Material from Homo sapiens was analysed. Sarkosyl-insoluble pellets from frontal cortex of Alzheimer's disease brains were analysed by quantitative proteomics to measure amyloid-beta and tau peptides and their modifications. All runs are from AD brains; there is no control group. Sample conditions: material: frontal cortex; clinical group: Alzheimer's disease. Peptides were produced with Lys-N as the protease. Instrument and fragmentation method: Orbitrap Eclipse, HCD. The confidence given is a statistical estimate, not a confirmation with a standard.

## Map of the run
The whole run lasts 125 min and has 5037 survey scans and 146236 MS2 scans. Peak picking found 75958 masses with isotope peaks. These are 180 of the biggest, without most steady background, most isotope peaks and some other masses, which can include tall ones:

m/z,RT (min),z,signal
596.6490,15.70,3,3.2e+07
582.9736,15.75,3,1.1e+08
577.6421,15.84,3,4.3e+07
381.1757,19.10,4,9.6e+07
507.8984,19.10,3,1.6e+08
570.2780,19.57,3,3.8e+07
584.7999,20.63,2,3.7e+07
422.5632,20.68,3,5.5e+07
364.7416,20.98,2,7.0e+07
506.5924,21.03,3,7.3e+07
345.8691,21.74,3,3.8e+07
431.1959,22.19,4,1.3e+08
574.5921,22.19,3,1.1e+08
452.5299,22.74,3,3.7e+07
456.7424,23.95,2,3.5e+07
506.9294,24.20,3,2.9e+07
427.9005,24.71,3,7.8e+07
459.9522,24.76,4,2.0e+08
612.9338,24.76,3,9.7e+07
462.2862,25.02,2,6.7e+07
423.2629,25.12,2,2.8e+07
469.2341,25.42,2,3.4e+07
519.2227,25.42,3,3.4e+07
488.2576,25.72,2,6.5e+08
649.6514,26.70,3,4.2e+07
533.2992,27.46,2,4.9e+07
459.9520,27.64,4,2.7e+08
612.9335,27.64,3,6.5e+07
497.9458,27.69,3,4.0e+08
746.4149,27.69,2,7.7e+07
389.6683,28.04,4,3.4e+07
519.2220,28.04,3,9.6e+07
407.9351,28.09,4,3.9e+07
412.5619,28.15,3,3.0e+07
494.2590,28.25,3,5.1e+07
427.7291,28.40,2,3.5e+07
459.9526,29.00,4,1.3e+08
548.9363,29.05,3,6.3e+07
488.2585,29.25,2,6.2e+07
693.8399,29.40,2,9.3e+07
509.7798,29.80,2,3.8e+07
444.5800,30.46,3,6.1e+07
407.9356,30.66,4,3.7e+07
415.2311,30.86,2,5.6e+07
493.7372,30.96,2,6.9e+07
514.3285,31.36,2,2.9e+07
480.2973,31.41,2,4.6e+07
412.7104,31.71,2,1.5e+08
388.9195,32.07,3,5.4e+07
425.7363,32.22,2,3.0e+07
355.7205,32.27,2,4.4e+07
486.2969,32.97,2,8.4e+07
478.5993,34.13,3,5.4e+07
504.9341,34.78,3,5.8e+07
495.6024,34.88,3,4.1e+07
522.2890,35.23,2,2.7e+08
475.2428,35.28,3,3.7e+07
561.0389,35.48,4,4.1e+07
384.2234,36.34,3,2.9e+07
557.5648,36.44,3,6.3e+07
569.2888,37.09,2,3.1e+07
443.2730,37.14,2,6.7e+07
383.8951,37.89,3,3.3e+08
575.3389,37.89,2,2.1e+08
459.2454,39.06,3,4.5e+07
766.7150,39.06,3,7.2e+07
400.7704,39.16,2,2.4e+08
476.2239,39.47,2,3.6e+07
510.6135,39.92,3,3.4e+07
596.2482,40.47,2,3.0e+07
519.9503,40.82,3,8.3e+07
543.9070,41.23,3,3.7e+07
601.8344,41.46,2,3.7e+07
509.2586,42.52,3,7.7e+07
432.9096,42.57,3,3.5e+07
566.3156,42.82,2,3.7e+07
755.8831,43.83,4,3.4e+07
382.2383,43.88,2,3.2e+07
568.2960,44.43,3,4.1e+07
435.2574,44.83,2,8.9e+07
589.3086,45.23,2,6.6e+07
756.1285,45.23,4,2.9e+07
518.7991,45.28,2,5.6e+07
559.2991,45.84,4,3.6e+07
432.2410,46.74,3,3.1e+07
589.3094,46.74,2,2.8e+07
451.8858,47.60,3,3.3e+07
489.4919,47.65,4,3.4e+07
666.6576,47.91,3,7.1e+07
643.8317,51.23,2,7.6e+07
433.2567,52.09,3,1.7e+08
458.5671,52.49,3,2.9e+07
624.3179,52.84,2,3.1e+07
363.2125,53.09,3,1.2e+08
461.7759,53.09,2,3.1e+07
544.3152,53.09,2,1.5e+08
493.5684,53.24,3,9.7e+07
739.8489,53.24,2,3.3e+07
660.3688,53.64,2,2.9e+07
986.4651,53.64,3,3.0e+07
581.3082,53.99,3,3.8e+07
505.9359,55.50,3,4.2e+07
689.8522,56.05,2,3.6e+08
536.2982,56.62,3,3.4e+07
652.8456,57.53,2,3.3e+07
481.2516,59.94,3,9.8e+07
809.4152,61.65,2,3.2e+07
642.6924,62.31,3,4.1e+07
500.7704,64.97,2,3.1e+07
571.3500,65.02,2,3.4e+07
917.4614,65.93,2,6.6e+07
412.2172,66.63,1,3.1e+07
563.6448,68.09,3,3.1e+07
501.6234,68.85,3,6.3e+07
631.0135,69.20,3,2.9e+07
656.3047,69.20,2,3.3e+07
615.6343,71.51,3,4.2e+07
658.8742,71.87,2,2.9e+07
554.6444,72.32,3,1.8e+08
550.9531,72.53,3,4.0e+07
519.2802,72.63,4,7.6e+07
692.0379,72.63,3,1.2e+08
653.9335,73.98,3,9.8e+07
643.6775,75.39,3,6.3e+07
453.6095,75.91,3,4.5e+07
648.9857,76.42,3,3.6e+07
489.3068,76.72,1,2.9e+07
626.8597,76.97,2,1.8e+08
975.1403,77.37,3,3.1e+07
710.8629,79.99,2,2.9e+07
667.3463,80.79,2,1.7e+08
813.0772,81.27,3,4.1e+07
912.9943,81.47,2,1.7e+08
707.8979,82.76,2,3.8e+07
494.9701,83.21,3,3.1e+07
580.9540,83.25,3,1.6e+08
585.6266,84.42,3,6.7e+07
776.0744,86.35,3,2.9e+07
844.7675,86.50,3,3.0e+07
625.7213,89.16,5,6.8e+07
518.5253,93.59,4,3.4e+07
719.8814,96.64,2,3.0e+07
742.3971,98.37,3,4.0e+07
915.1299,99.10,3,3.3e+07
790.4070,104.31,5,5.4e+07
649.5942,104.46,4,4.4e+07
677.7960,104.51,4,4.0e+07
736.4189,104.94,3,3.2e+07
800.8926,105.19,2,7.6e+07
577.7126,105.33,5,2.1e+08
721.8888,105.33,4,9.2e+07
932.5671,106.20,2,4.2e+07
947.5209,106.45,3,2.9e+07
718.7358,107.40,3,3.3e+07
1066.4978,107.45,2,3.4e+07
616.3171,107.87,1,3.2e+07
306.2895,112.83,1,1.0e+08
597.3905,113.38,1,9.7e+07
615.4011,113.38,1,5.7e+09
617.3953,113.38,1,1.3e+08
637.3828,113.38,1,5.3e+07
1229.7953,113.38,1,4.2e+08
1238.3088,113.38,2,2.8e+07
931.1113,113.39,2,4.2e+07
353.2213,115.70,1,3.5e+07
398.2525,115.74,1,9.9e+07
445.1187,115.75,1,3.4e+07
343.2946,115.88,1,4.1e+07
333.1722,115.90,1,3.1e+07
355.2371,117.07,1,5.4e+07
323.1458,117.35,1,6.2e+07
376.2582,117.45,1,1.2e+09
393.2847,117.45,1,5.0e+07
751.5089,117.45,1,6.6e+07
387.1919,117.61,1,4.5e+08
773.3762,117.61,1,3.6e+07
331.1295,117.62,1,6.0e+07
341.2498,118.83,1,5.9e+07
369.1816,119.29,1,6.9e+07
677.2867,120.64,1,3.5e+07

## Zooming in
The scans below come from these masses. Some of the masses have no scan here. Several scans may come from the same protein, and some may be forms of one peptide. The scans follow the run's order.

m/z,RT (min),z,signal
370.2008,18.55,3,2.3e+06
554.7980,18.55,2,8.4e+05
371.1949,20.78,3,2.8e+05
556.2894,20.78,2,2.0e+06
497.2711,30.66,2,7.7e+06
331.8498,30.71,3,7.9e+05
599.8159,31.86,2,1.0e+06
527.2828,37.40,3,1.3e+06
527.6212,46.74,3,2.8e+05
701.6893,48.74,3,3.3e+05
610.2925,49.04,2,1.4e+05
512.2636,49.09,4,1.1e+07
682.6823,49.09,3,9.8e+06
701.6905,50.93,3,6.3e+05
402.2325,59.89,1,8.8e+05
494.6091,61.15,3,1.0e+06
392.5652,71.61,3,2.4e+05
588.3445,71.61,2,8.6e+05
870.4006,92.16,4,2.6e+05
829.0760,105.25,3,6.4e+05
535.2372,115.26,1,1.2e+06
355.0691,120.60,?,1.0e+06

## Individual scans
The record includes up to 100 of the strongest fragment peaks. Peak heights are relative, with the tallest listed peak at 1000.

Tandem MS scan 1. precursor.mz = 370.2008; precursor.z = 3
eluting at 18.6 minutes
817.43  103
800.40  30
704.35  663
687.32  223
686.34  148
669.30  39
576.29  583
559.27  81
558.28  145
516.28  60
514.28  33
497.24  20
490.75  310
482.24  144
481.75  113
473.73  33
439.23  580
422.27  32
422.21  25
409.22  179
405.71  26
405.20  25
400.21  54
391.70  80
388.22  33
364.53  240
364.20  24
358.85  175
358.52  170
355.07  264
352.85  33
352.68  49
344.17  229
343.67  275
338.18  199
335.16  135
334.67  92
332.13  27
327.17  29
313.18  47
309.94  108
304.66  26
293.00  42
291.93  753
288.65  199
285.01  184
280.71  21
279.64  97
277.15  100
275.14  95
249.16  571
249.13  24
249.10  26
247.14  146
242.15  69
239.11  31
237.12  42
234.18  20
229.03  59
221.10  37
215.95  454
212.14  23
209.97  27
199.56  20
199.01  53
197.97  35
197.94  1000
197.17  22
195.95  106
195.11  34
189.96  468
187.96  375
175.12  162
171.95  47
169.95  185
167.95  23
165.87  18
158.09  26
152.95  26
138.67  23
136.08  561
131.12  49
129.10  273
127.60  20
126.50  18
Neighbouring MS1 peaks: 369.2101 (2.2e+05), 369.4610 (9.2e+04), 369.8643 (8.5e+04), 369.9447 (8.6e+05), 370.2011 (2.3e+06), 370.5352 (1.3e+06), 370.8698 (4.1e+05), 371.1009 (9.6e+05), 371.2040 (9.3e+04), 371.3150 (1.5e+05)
Call: KYIQHTYR (99%)
From: Rho GDP-dissociation inhibitor 1 (ARHGDIA, P52565)
Peak annotations: 136.08 imm Y | 158.09 y1-NH3 | 175.12 y1 | 221.10 internal-HT-H2O | 239.11 internal-HT | 242.15 internal-IQ | 249.16 internal-YI-CO | 275.14 b2-NH3 | 277.15 internal-YI | 279.64 y4-H2O++ | 288.65 y4++ | 327.17 b5-NH3++ | 338.18 y2 | 343.67 y5-H2O++ | 344.17 y5-NH3++ | 352.68 y5++ | 364.53 precursor-NH3+++ | 388.22 b3-NH3 | 400.21 y6-H2O++ | 409.22 y6++ | 422.21 y3-NH3 | 439.23 y3 | 481.75 y7-H2O++ | 490.75 y7++ | 516.28 b4-NH3 | 558.28 y4-H2O | 576.29 y4 | 686.34 y5-H2O | 687.32 y5-NH3 | 704.35 y5 | 800.40 y6-NH3 | 817.43 y6

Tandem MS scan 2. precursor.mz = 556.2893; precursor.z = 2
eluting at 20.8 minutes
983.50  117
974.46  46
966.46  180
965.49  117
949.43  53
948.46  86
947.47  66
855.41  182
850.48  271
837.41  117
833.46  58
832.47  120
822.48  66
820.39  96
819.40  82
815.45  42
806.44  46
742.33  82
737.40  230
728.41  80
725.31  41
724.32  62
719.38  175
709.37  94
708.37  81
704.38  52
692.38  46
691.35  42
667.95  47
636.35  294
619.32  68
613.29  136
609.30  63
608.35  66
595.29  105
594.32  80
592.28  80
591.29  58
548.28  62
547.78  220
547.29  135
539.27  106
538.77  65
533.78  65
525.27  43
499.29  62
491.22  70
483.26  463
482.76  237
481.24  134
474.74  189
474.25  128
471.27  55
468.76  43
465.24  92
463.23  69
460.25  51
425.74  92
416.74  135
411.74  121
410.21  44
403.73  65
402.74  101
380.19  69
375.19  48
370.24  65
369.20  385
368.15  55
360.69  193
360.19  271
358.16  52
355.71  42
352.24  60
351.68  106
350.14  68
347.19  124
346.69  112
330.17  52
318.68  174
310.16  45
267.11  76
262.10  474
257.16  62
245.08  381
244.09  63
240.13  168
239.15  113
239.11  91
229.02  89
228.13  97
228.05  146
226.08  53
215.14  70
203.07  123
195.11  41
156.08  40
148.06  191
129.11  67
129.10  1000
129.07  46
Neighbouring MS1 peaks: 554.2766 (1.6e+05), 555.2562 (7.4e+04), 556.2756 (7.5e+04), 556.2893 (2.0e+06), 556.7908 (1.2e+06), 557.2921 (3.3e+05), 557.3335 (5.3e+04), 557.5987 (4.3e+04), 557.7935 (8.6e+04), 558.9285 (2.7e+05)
Call: KQIEHTLNE (99%)
From: cAMP-dependent protein kinase catalytic subunit alpha (PRKACA, P17612) (or a close relative)
Peak annotations: 148.06 y1 | 215.14 internal-TL | 228.13 internal-LN | 239.11 internal-HT | 239.15 b2-H2O | 240.13 b2-NH3 | 244.09 y2-H2O | 245.08 y2-NH3 | 257.16 b2 | 262.10 y2 | 267.11 internal-EH | 310.16 b5-NH3++ | 318.68 b5++ | 352.24 b3-H2O | 358.16 y3-NH3 | 360.19 b6-H2O++ | 360.69 b6-NH3++ | 369.20 b6++ | 370.24 b3 | 375.19 y3 | 380.19 internal-IEH | 416.74 b7-H2O++ | 425.74 b7++ | 474.25 b8-NH3++ | 482.76 b8++ | 499.29 b4 | 547.29 precursor-H2O++ | 547.78 precursor-NH3++ | 595.29 y5-H2O | 608.35 a5 | 613.29 y5 | 619.32 b5-NH3 | 636.35 b5 | 719.38 b6-H2O | 724.32 y6-H2O | 725.31 y6-NH3 | 737.40 b6 | 742.33 y6 | 822.48 a7 | 832.47 b7-H2O | 837.41 y7-H2O | 850.48 b7 | 855.41 y7 | 966.46 y8-NH3

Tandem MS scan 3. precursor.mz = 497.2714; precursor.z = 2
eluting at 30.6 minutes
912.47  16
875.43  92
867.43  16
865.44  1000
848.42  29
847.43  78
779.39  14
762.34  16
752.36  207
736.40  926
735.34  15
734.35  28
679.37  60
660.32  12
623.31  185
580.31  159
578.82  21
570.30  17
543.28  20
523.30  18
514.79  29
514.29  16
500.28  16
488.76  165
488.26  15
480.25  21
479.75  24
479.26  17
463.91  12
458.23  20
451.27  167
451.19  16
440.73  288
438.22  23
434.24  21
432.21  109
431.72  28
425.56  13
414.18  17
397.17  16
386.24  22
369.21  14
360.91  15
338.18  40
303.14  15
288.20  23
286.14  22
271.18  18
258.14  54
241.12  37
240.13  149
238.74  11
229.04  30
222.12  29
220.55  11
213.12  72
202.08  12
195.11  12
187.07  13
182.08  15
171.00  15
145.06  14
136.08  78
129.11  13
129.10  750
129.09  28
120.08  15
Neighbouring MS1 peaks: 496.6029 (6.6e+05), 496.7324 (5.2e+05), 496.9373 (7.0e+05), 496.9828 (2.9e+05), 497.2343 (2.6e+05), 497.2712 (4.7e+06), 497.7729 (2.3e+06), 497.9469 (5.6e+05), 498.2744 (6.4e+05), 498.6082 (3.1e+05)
Call: KEGVEYRI (99%)
From: Rho GDP-dissociation inhibitor 1 (ARHGDIA, P52565)
Peak annotations: 136.08 imm Y | 187.07 internal-EG | 240.13 b2-H2O | 241.12 b2-NH3 | 258.14 b2 | 271.18 y2-NH3 | 286.14 internal-EGV | 288.20 y2 | 431.72 b7++ | 434.24 y3-NH3 | 451.27 y3 | 488.26 precursor-H2O++ | 488.76 precursor-NH3++ | 543.28 b5 | 580.31 y4 | 679.37 y5 | 736.40 y6 | 847.43 y7-H2O | 865.44 y7

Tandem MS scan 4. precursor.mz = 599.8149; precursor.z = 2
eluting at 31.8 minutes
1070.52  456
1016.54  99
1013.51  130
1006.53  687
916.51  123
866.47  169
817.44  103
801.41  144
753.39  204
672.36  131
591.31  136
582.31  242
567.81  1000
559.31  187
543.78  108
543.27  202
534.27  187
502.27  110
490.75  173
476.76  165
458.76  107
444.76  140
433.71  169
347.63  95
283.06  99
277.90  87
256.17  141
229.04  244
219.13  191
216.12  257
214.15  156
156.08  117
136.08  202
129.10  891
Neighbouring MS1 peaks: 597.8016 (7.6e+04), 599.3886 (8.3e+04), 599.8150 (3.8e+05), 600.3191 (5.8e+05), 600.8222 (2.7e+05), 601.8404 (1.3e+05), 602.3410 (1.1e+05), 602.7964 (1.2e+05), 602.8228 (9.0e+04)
Call: KGM[Oxidation]LARGSYSI (99%)
From: Rho GDP-dissociation inhibitor 1 (ARHGDIA, P52565)
Peak annotations: 136.08 imm Y | 219.13 y2 | 490.75 b9++ | 534.27 b10++ | 567.81 precursor-CH4SO++ | 591.31 precursor-NH3++ | 753.39 y7 | 817.44 b8 | 866.47 y8 | 1006.53 y10-CH4SO | 1013.51 y9 | 1070.52 y10

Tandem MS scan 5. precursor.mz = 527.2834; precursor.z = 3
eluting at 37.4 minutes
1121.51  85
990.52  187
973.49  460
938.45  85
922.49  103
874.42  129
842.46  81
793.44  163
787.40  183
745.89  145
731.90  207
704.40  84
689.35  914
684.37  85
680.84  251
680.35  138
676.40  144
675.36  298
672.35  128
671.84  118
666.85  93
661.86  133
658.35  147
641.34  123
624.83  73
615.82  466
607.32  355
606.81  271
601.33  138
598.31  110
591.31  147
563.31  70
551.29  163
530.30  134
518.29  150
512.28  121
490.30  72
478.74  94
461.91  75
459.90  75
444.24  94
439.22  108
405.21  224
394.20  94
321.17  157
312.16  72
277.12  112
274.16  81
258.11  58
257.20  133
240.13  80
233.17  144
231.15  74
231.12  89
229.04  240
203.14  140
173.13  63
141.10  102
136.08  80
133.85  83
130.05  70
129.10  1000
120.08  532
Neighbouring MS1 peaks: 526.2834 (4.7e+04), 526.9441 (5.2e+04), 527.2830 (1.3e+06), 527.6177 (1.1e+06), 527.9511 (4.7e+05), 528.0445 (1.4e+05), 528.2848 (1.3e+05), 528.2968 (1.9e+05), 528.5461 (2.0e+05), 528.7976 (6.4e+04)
Call: KKGSEQESVKEFLA (99%)
From: cAMP-dependent protein kinase catalytic subunit alpha (PRKACA, P17612)
Peak annotations: 120.08 imm F | 129.10 b2++ | 203.14 y2 | 257.20 b2 | 258.11 internal-EQ | 277.12 internal-EF | 321.17 b6-NH3++ | 394.20 b7++ | 405.21 internal-KEF | 478.74 b9-NH3++ | 512.28 b5-H2O | 518.29 internal-KEFL | 530.30 b5 | 551.29 b10++ | 606.81 b11-H2O++ | 615.82 b11++ | 658.35 b6 | 680.35 b12-H2O++ | 680.84 b12-NH3++ | 689.35 b12++ | 745.89 b13++ | 787.40 b7 | 793.44 y7 | 874.42 b8 | 922.49 y8 | 973.49 b9

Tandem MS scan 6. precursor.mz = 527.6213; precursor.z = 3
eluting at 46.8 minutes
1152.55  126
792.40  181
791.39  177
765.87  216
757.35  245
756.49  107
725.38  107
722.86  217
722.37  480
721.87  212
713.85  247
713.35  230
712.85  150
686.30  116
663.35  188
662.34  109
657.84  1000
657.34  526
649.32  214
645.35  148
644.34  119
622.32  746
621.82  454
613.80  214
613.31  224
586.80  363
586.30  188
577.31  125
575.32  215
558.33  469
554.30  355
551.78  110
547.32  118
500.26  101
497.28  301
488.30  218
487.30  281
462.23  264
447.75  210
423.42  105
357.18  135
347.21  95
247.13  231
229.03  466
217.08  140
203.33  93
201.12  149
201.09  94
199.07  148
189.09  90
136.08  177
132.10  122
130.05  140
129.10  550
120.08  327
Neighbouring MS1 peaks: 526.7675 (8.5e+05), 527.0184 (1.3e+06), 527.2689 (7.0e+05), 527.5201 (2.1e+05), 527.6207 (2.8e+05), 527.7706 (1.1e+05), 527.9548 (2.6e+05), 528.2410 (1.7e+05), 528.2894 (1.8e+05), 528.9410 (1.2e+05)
Call: KGAGRNPGGVVNVGADI (90%)
From: Receptor-type tyrosine-protein phosphatase-like N (PTPRN, Q16849)
Peak annotations: 120.08 b3-H2O++ | 132.10 y1 | 247.13 y2 | 447.75 b10++ | 497.28 b11++ | 554.30 b12++ | 725.38 b16++
Likely co-fragmented peptide: KFADLSEAANRNNDALRQA/4 at m/z 526.77, with 347.21 b3 | 462.23 b4 | 487.30 y4 | 558.33 y5 | 575.32 b5

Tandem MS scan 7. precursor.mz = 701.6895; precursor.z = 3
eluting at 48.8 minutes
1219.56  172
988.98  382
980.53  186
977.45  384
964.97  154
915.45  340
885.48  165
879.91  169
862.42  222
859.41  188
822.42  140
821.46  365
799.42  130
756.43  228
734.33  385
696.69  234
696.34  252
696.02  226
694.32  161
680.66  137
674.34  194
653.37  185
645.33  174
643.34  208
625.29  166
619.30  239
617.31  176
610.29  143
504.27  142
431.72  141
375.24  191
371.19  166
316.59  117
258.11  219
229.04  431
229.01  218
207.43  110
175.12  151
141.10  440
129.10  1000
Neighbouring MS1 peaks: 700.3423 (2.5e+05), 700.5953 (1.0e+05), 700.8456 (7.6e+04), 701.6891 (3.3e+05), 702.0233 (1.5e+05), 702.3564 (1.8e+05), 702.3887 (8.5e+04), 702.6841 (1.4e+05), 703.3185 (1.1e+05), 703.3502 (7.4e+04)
Call: KSIQE[Carbamidomethyl]IQELDKDDESLR (20%); alternatively [Carbamidomethyl]-KSIQEIQELDKDDESLR (15%); alternatively none of these (65%)
The fragments leave the site open.
From: Rho GDP-dissociation inhibitor 1 (ARHGDIA, P52565), if the peptide is right
Peak annotations (top candidate): 175.12 y1 | 371.19 internal-IQE | 375.24 y3 | 431.72 y7++ | 504.27 y4 | 610.29 y10++ | 619.30 y5 | 643.34 b5 | 696.02 precursor-NH3+++ | 734.33 y6 | 756.43 b6 | 862.42 y7 | 964.97 b16++ | 977.45 y8 | 1219.56 y10

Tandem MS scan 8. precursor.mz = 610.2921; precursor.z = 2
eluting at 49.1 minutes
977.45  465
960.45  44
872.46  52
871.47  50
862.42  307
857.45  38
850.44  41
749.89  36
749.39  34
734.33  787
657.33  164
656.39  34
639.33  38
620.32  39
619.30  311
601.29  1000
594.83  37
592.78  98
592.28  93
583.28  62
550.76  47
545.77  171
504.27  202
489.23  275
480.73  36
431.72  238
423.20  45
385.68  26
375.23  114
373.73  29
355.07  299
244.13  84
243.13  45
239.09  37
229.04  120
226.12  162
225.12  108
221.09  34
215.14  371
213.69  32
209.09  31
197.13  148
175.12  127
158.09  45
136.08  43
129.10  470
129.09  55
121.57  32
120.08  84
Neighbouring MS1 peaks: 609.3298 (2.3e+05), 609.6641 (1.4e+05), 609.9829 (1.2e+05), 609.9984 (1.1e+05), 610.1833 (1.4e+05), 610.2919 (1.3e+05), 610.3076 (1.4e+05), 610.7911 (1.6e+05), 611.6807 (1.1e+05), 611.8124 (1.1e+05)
Call: ELDKDDESLR (99%)
From: Rho GDP-dissociation inhibitor 1 (ARHGDIA, P52565)
Peak annotations: 158.09 y1-NH3 | 175.12 y1 | 215.14 a2 | 225.12 b2-H2O | 243.13 b2 | 244.13 internal-DK | 375.23 y3 | 423.20 y7-NH3++ | 431.72 y7++ | 489.23 y8++ | 504.27 y4 | 545.77 y9++ | 583.28 b5-H2O | 601.29 b5 | 619.30 y5 | 734.33 y6 | 862.42 y7 | 977.45 y8

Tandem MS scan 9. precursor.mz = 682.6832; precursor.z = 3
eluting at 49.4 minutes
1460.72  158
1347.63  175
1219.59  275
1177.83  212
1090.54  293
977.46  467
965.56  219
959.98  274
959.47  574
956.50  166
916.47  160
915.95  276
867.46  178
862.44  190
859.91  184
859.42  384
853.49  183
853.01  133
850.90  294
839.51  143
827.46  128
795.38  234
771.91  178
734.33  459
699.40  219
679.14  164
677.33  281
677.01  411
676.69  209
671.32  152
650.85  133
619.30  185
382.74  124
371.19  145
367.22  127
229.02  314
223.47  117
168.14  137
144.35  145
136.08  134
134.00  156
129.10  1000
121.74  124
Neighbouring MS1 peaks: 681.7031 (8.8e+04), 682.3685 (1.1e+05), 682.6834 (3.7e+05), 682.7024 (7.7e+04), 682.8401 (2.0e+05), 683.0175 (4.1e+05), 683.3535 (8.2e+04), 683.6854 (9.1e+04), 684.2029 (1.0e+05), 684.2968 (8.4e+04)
Against scan 8, this peptide measures about 826.46 Da heavier. Recurring here: that scan's y5, y6, y7 and y8.
Call: KSIQEIQELDKDDESLR (99%)
From: Rho GDP-dissociation inhibitor 1 (ARHGDIA, P52565)
Peak annotations: 371.19 internal-IQE | 619.30 y5 | 676.69 precursor-H2O+++ | 677.01 precursor-NH3+++ | 699.40 b6 | 734.33 y6 | 795.38 y13++ | 827.46 b7 | 850.90 y14-NH3++ | 859.42 y14++ | 862.44 y7 | 915.95 y15++ | 956.50 b8 | 959.47 y16++ | 977.46 y8 | 1090.54 y9 | 1219.59 y10 | 1347.63 y11 | 1460.72 y12

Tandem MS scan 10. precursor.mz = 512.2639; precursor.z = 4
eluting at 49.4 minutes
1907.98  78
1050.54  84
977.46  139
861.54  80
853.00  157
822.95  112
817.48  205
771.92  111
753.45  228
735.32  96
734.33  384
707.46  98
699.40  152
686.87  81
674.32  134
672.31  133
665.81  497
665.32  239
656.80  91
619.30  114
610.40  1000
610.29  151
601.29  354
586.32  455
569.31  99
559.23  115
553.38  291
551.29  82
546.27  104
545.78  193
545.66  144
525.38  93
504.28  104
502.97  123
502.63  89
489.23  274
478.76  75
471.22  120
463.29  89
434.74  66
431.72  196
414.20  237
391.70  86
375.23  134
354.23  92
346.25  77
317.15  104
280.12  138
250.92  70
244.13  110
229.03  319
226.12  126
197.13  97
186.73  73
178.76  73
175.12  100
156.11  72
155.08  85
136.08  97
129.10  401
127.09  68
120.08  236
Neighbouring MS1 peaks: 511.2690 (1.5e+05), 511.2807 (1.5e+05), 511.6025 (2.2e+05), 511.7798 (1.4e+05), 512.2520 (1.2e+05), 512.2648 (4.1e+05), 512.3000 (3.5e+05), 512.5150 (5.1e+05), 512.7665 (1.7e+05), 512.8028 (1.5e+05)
Same neutral mass as scan 9, in a different charge state and at about the same time. Recurring here: scan 9's b6, y5, y6 and y8.
Call: KSIQEIQELDKDDESLR (99%)
From: Rho GDP-dissociation inhibitor 1 (ARHGDIA, P52565)
Peak annotations: 175.12 y1 | 244.13 y4-NH3++ | 375.23 y3 | 431.72 y7++ | 478.76 b8++ | 489.23 y8++ | 504.28 y4 | 545.78 y9++ | 586.32 b5 | 601.29 y5-H2O | 610.29 y10++ | 619.30 y5 | 665.32 y11-H2O++ | 665.81 y11-NH3++ | 674.32 y11++ | 699.40 b6 | 734.33 y6 | 977.46 y8

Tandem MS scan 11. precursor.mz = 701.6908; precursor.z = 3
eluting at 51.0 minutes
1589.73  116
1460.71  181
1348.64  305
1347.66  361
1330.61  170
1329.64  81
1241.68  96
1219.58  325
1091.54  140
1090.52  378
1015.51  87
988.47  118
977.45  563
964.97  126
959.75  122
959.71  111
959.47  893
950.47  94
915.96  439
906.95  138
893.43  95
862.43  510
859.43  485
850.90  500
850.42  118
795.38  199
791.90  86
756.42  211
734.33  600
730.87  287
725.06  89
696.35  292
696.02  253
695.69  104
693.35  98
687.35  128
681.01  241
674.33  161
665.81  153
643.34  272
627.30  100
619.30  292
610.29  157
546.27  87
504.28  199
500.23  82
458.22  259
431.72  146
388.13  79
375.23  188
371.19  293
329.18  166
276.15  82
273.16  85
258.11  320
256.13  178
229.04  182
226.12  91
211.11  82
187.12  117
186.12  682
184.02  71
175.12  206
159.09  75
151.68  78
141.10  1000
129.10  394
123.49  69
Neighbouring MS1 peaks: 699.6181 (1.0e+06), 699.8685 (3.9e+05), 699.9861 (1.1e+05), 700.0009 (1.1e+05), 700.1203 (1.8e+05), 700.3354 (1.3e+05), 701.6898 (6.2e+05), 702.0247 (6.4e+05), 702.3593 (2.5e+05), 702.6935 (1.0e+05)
Compared with scan 9, this peptide measures about 57.02 Da heavier. Shared peaks include scan 9's y9, y10, y11, y12, y13++, y14++, y15++ and y16++. Shifted by that mass: scan 9's b6 to 756.42.
Call: [Carbamidomethyl]-KSIQEIQELDKDDESLR (55%); alternatively K[Carbamidomethyl]SIQEIQELDKDDESLR (35%)
The fragments leave the site open.
From: Rho GDP-dissociation inhibitor 1 (ARHGDIA, P52565)
Peak annotations (top candidate): 175.12 y1 | 186.12 b1 | 187.12 b1 iso1 | 256.13 b2-NH3 | 258.11 internal-QE | 273.16 b2 | 329.18 internal-SIQ | 371.19 internal-IQE | 375.23 y3 | 431.72 y7++ | 458.22 internal-SIQE | 500.23 internal-EIQE | 504.28 y4 | 610.29 y10++ | 619.30 y5 | 643.34 b5 | 665.81 y11-NH3++ | 674.33 y11++ | 695.69 precursor-H2O+++ | 696.02 precursor-NH3+++ | 730.87 y12++ | 734.33 y6 | 756.42 b6 | 795.38 y13++ | 850.42 y14-H2O++ | 850.90 y14-NH3++ | 859.43 y14++ | 862.43 y7 | 906.95 y15-H2O++ | 915.96 y15++ | 950.47 y16-H2O++ | 959.47 y16++ | 964.97 b16++ | 977.45 y8 | 1090.52 y9 | 1219.58 y10 | 1329.64 y11-H2O | 1330.61 y11-NH3 | 1347.66 y11 | 1460.71 y12

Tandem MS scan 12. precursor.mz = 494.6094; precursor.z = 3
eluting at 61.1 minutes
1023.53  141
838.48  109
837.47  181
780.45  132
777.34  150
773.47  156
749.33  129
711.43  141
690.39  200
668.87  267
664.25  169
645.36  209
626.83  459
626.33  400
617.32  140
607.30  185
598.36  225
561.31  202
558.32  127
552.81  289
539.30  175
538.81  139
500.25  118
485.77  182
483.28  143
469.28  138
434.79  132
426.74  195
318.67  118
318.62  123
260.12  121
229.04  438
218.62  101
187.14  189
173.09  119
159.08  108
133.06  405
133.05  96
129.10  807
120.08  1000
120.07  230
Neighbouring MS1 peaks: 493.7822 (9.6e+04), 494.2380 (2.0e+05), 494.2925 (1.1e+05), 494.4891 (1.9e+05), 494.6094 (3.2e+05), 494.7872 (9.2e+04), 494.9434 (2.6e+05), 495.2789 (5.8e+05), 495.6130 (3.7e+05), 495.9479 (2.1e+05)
Call: KTLGTGSFGRVM[Oxidation]LV (90%)
From: cAMP-dependent protein kinase catalytic subunit alpha (PRKACA, P17612) (or a close relative)
Peak annotations: 120.08 imm F | 552.81 b11++ | 558.32 b6 | 617.32 b12-H2O++ | 626.33 b12++ | 626.83 y12++ | 645.36 b7 | 690.39 y6 | 773.47 y7-CH4SO | 837.47 y7

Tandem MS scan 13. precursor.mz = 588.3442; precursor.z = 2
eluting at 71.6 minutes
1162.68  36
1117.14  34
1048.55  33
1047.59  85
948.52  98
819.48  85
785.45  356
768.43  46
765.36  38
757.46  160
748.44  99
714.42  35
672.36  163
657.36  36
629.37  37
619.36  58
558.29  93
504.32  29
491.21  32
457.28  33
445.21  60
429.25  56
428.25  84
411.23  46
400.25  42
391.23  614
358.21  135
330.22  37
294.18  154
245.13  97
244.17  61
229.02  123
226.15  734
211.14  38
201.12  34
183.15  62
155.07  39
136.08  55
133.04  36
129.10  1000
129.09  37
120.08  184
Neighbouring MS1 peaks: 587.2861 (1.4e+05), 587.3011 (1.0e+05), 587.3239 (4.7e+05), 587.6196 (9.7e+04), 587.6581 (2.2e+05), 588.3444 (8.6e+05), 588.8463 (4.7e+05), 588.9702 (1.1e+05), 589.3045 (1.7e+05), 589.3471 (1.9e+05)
Call: KVEAPFIPKF (99%)
From: cAMP-dependent protein kinase catalytic subunit alpha (PRKACA, P17612) (or a close relative)
Peak annotations: 120.08 imm F | 211.14 b2-NH3 | 294.18 y2 | 358.21 internal-PFI | 391.23 y3 | 400.25 a4 | 411.23 b4-NH3 | 428.25 b4 | 429.25 internal-APFI | 445.21 internal-EAPF | 504.32 y4 | 748.44 y6 | 757.46 a7 | 768.43 b7-NH3 | 785.45 b7 | 819.48 y7 | 948.52 y8 | 1047.59 y9

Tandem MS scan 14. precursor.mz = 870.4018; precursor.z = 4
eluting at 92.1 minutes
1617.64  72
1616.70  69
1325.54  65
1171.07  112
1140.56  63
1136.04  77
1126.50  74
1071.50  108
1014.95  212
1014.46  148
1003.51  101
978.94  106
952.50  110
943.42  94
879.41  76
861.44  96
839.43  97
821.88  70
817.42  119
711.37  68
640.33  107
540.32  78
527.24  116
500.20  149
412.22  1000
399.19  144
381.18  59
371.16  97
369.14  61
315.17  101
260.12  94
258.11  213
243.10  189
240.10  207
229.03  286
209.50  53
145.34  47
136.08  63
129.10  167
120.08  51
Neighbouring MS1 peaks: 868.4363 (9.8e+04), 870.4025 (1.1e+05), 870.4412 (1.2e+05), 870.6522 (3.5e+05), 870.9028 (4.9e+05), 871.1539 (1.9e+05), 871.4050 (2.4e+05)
Call: [Acetyl]-AEQEPTAEQLAQIAAENEEDEHSVNYKPPAQ (90%)
From: Rho GDP-dissociation inhibitor 1 (ARHGDIA, P52565)
Peak annotations: 136.08 imm Y | 240.10 internal-EQ-H2O | 243.10 b2 | 258.11 internal-EQ | 315.17 y3 | 371.16 b3 | 399.19 internal-EPTA | 412.22 y4 | 500.20 b4 | 527.24 internal-PTAEQ | 540.32 y5 | 640.33 internal-PTAEQL | 817.42 y7 | 821.88 y14++ | 943.42 y16++ | 978.94 y17++ | 1003.51 y9 | 1014.46 y18++ | 1014.95 y18++ iso1 | 1126.50 y20-NH3++ | 1140.56 y10

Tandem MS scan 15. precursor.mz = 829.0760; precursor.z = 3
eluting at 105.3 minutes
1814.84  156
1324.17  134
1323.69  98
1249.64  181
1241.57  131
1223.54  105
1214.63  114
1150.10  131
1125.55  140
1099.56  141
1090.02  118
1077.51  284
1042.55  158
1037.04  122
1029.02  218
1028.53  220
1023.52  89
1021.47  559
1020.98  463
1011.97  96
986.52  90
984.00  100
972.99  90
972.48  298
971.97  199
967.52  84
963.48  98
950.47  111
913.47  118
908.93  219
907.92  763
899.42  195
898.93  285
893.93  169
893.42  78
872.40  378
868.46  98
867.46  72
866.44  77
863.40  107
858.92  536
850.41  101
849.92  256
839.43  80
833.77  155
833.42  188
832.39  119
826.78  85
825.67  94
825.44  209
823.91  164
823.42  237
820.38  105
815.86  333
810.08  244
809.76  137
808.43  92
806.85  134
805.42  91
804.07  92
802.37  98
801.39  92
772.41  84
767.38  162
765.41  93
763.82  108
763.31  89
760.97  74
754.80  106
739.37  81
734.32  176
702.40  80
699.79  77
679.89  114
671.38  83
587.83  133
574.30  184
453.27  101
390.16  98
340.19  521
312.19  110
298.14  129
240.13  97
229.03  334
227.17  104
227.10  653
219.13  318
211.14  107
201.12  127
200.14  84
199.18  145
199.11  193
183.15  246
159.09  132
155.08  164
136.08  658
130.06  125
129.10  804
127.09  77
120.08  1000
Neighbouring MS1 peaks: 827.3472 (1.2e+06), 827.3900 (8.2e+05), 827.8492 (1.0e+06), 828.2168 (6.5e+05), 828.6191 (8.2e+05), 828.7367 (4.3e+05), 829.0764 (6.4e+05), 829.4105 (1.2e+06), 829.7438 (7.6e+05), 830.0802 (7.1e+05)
Call: KGRTWTLC[Carbamidomethyl]GT[Phospho]PEYLAPEIILS (60%); alternatively KGRTWT[Phospho]LC[Carbamidomethyl]GTPEYLAPEIILS (15%); alternatively KGRT[Phospho]WTLC[Carbamidomethyl]GTPEYLAPEIILS (10%)
The fragments leave the site open.
From: cAMP-dependent protein kinase catalytic subunit alpha (PRKACA, P17612) (or a close relative)
Peak annotations (top candidate): 136.08 imm Y | 159.09 imm W | 201.12 y2-H2O | 219.13 y2 | 298.14 internal-APE | 340.19 internal-PEI | 390.16 internal-PEY | 453.27 internal-PEII | 734.32 b12++ | 806.85 b13-H2O++ | 815.86 b13++ | 823.42 b14-H3PO4++ | 858.92 b15-H3PO4++ | 863.40 b14-H2O++ | 872.40 b14++ | 898.93 b15-H2O++ | 899.42 b15-NH3++ | 907.92 b15++ | 971.97 b17-H3PO4++ | 972.48 b17-H3PO4++ iso1 | 1011.97 b17-H2O++ | 1020.98 b17++ | 1028.53 b18-H3PO4++ | 1077.51 b18++ | 1125.55 b19-NH3++ | 1223.54 b10-H2O | 1241.57 b10 | 1814.84 b15

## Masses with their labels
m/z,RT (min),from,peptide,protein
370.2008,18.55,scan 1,KYIQHTYR,ARHGDIA
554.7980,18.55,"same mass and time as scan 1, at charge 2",KYIQHTYR,ARHGDIA
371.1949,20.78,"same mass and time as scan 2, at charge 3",KQIEHTLNE,PRKACA (or a close relative)
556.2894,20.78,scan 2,KQIEHTLNE,PRKACA (or a close relative)
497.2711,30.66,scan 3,KEGVEYRI,ARHGDIA
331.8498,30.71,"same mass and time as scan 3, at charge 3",KEGVEYRI,ARHGDIA
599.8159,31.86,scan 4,KGM[Oxidation]LARGSYSI,ARHGDIA
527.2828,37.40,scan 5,KKGSEQESVKEFLA,PRKACA
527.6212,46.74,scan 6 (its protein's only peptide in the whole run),KGAGRNPGGVVNVGADI,PTPRN (rests on one peptide)
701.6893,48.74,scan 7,KSIQE[Carbamidomethyl]IQELDKDDESLR (only a guess),"ARHGDIA, if the peptide is right"
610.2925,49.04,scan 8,ELDKDDESLR,ARHGDIA
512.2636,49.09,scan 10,KSIQEIQELDKDDESLR,ARHGDIA
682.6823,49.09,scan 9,KSIQEIQELDKDDESLR,ARHGDIA
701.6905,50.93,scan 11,[Carbamidomethyl]-KSIQEIQELDKDDESLR (site uncertain),ARHGDIA
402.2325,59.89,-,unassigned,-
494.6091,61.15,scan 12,KTLGTGSFGRVM[Oxidation]LV,PRKACA (or a close relative)
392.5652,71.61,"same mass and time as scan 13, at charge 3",KVEAPFIPKF,PRKACA (or a close relative)
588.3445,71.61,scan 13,KVEAPFIPKF,PRKACA (or a close relative)
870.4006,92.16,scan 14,[Acetyl]-AEQEPTAEQLAQIAAENEEDEHSVNYKPPAQ,ARHGDIA
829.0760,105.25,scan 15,KGRTWTLC[Carbamidomethyl]GT[Phospho]PEYLAPEIILS (site uncertain),PRKACA (or a close relative)
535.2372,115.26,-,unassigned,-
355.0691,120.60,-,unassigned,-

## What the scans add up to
- Scans 1, 3, 4, 8, 9, 10, 11 and 14: 6 peptides of Rho GDP-dissociation inhibitor 1 (ARHGDIA, P52565). These scans cover residues 2-49, 105-112, 127-134 and 167-177 of its 204 residues. Scan 7 may belong here too.
- Scans 2, 5, 12, 13 and 15: 5 peptides of cAMP-dependent protein kinase catalytic subunit alpha (PRKACA, P17612). These scans cover residues 8-21, 48-61, 84-92, 193-213 and 310-319 of its 351 residues. 4 of the peptides could also come from a close relative.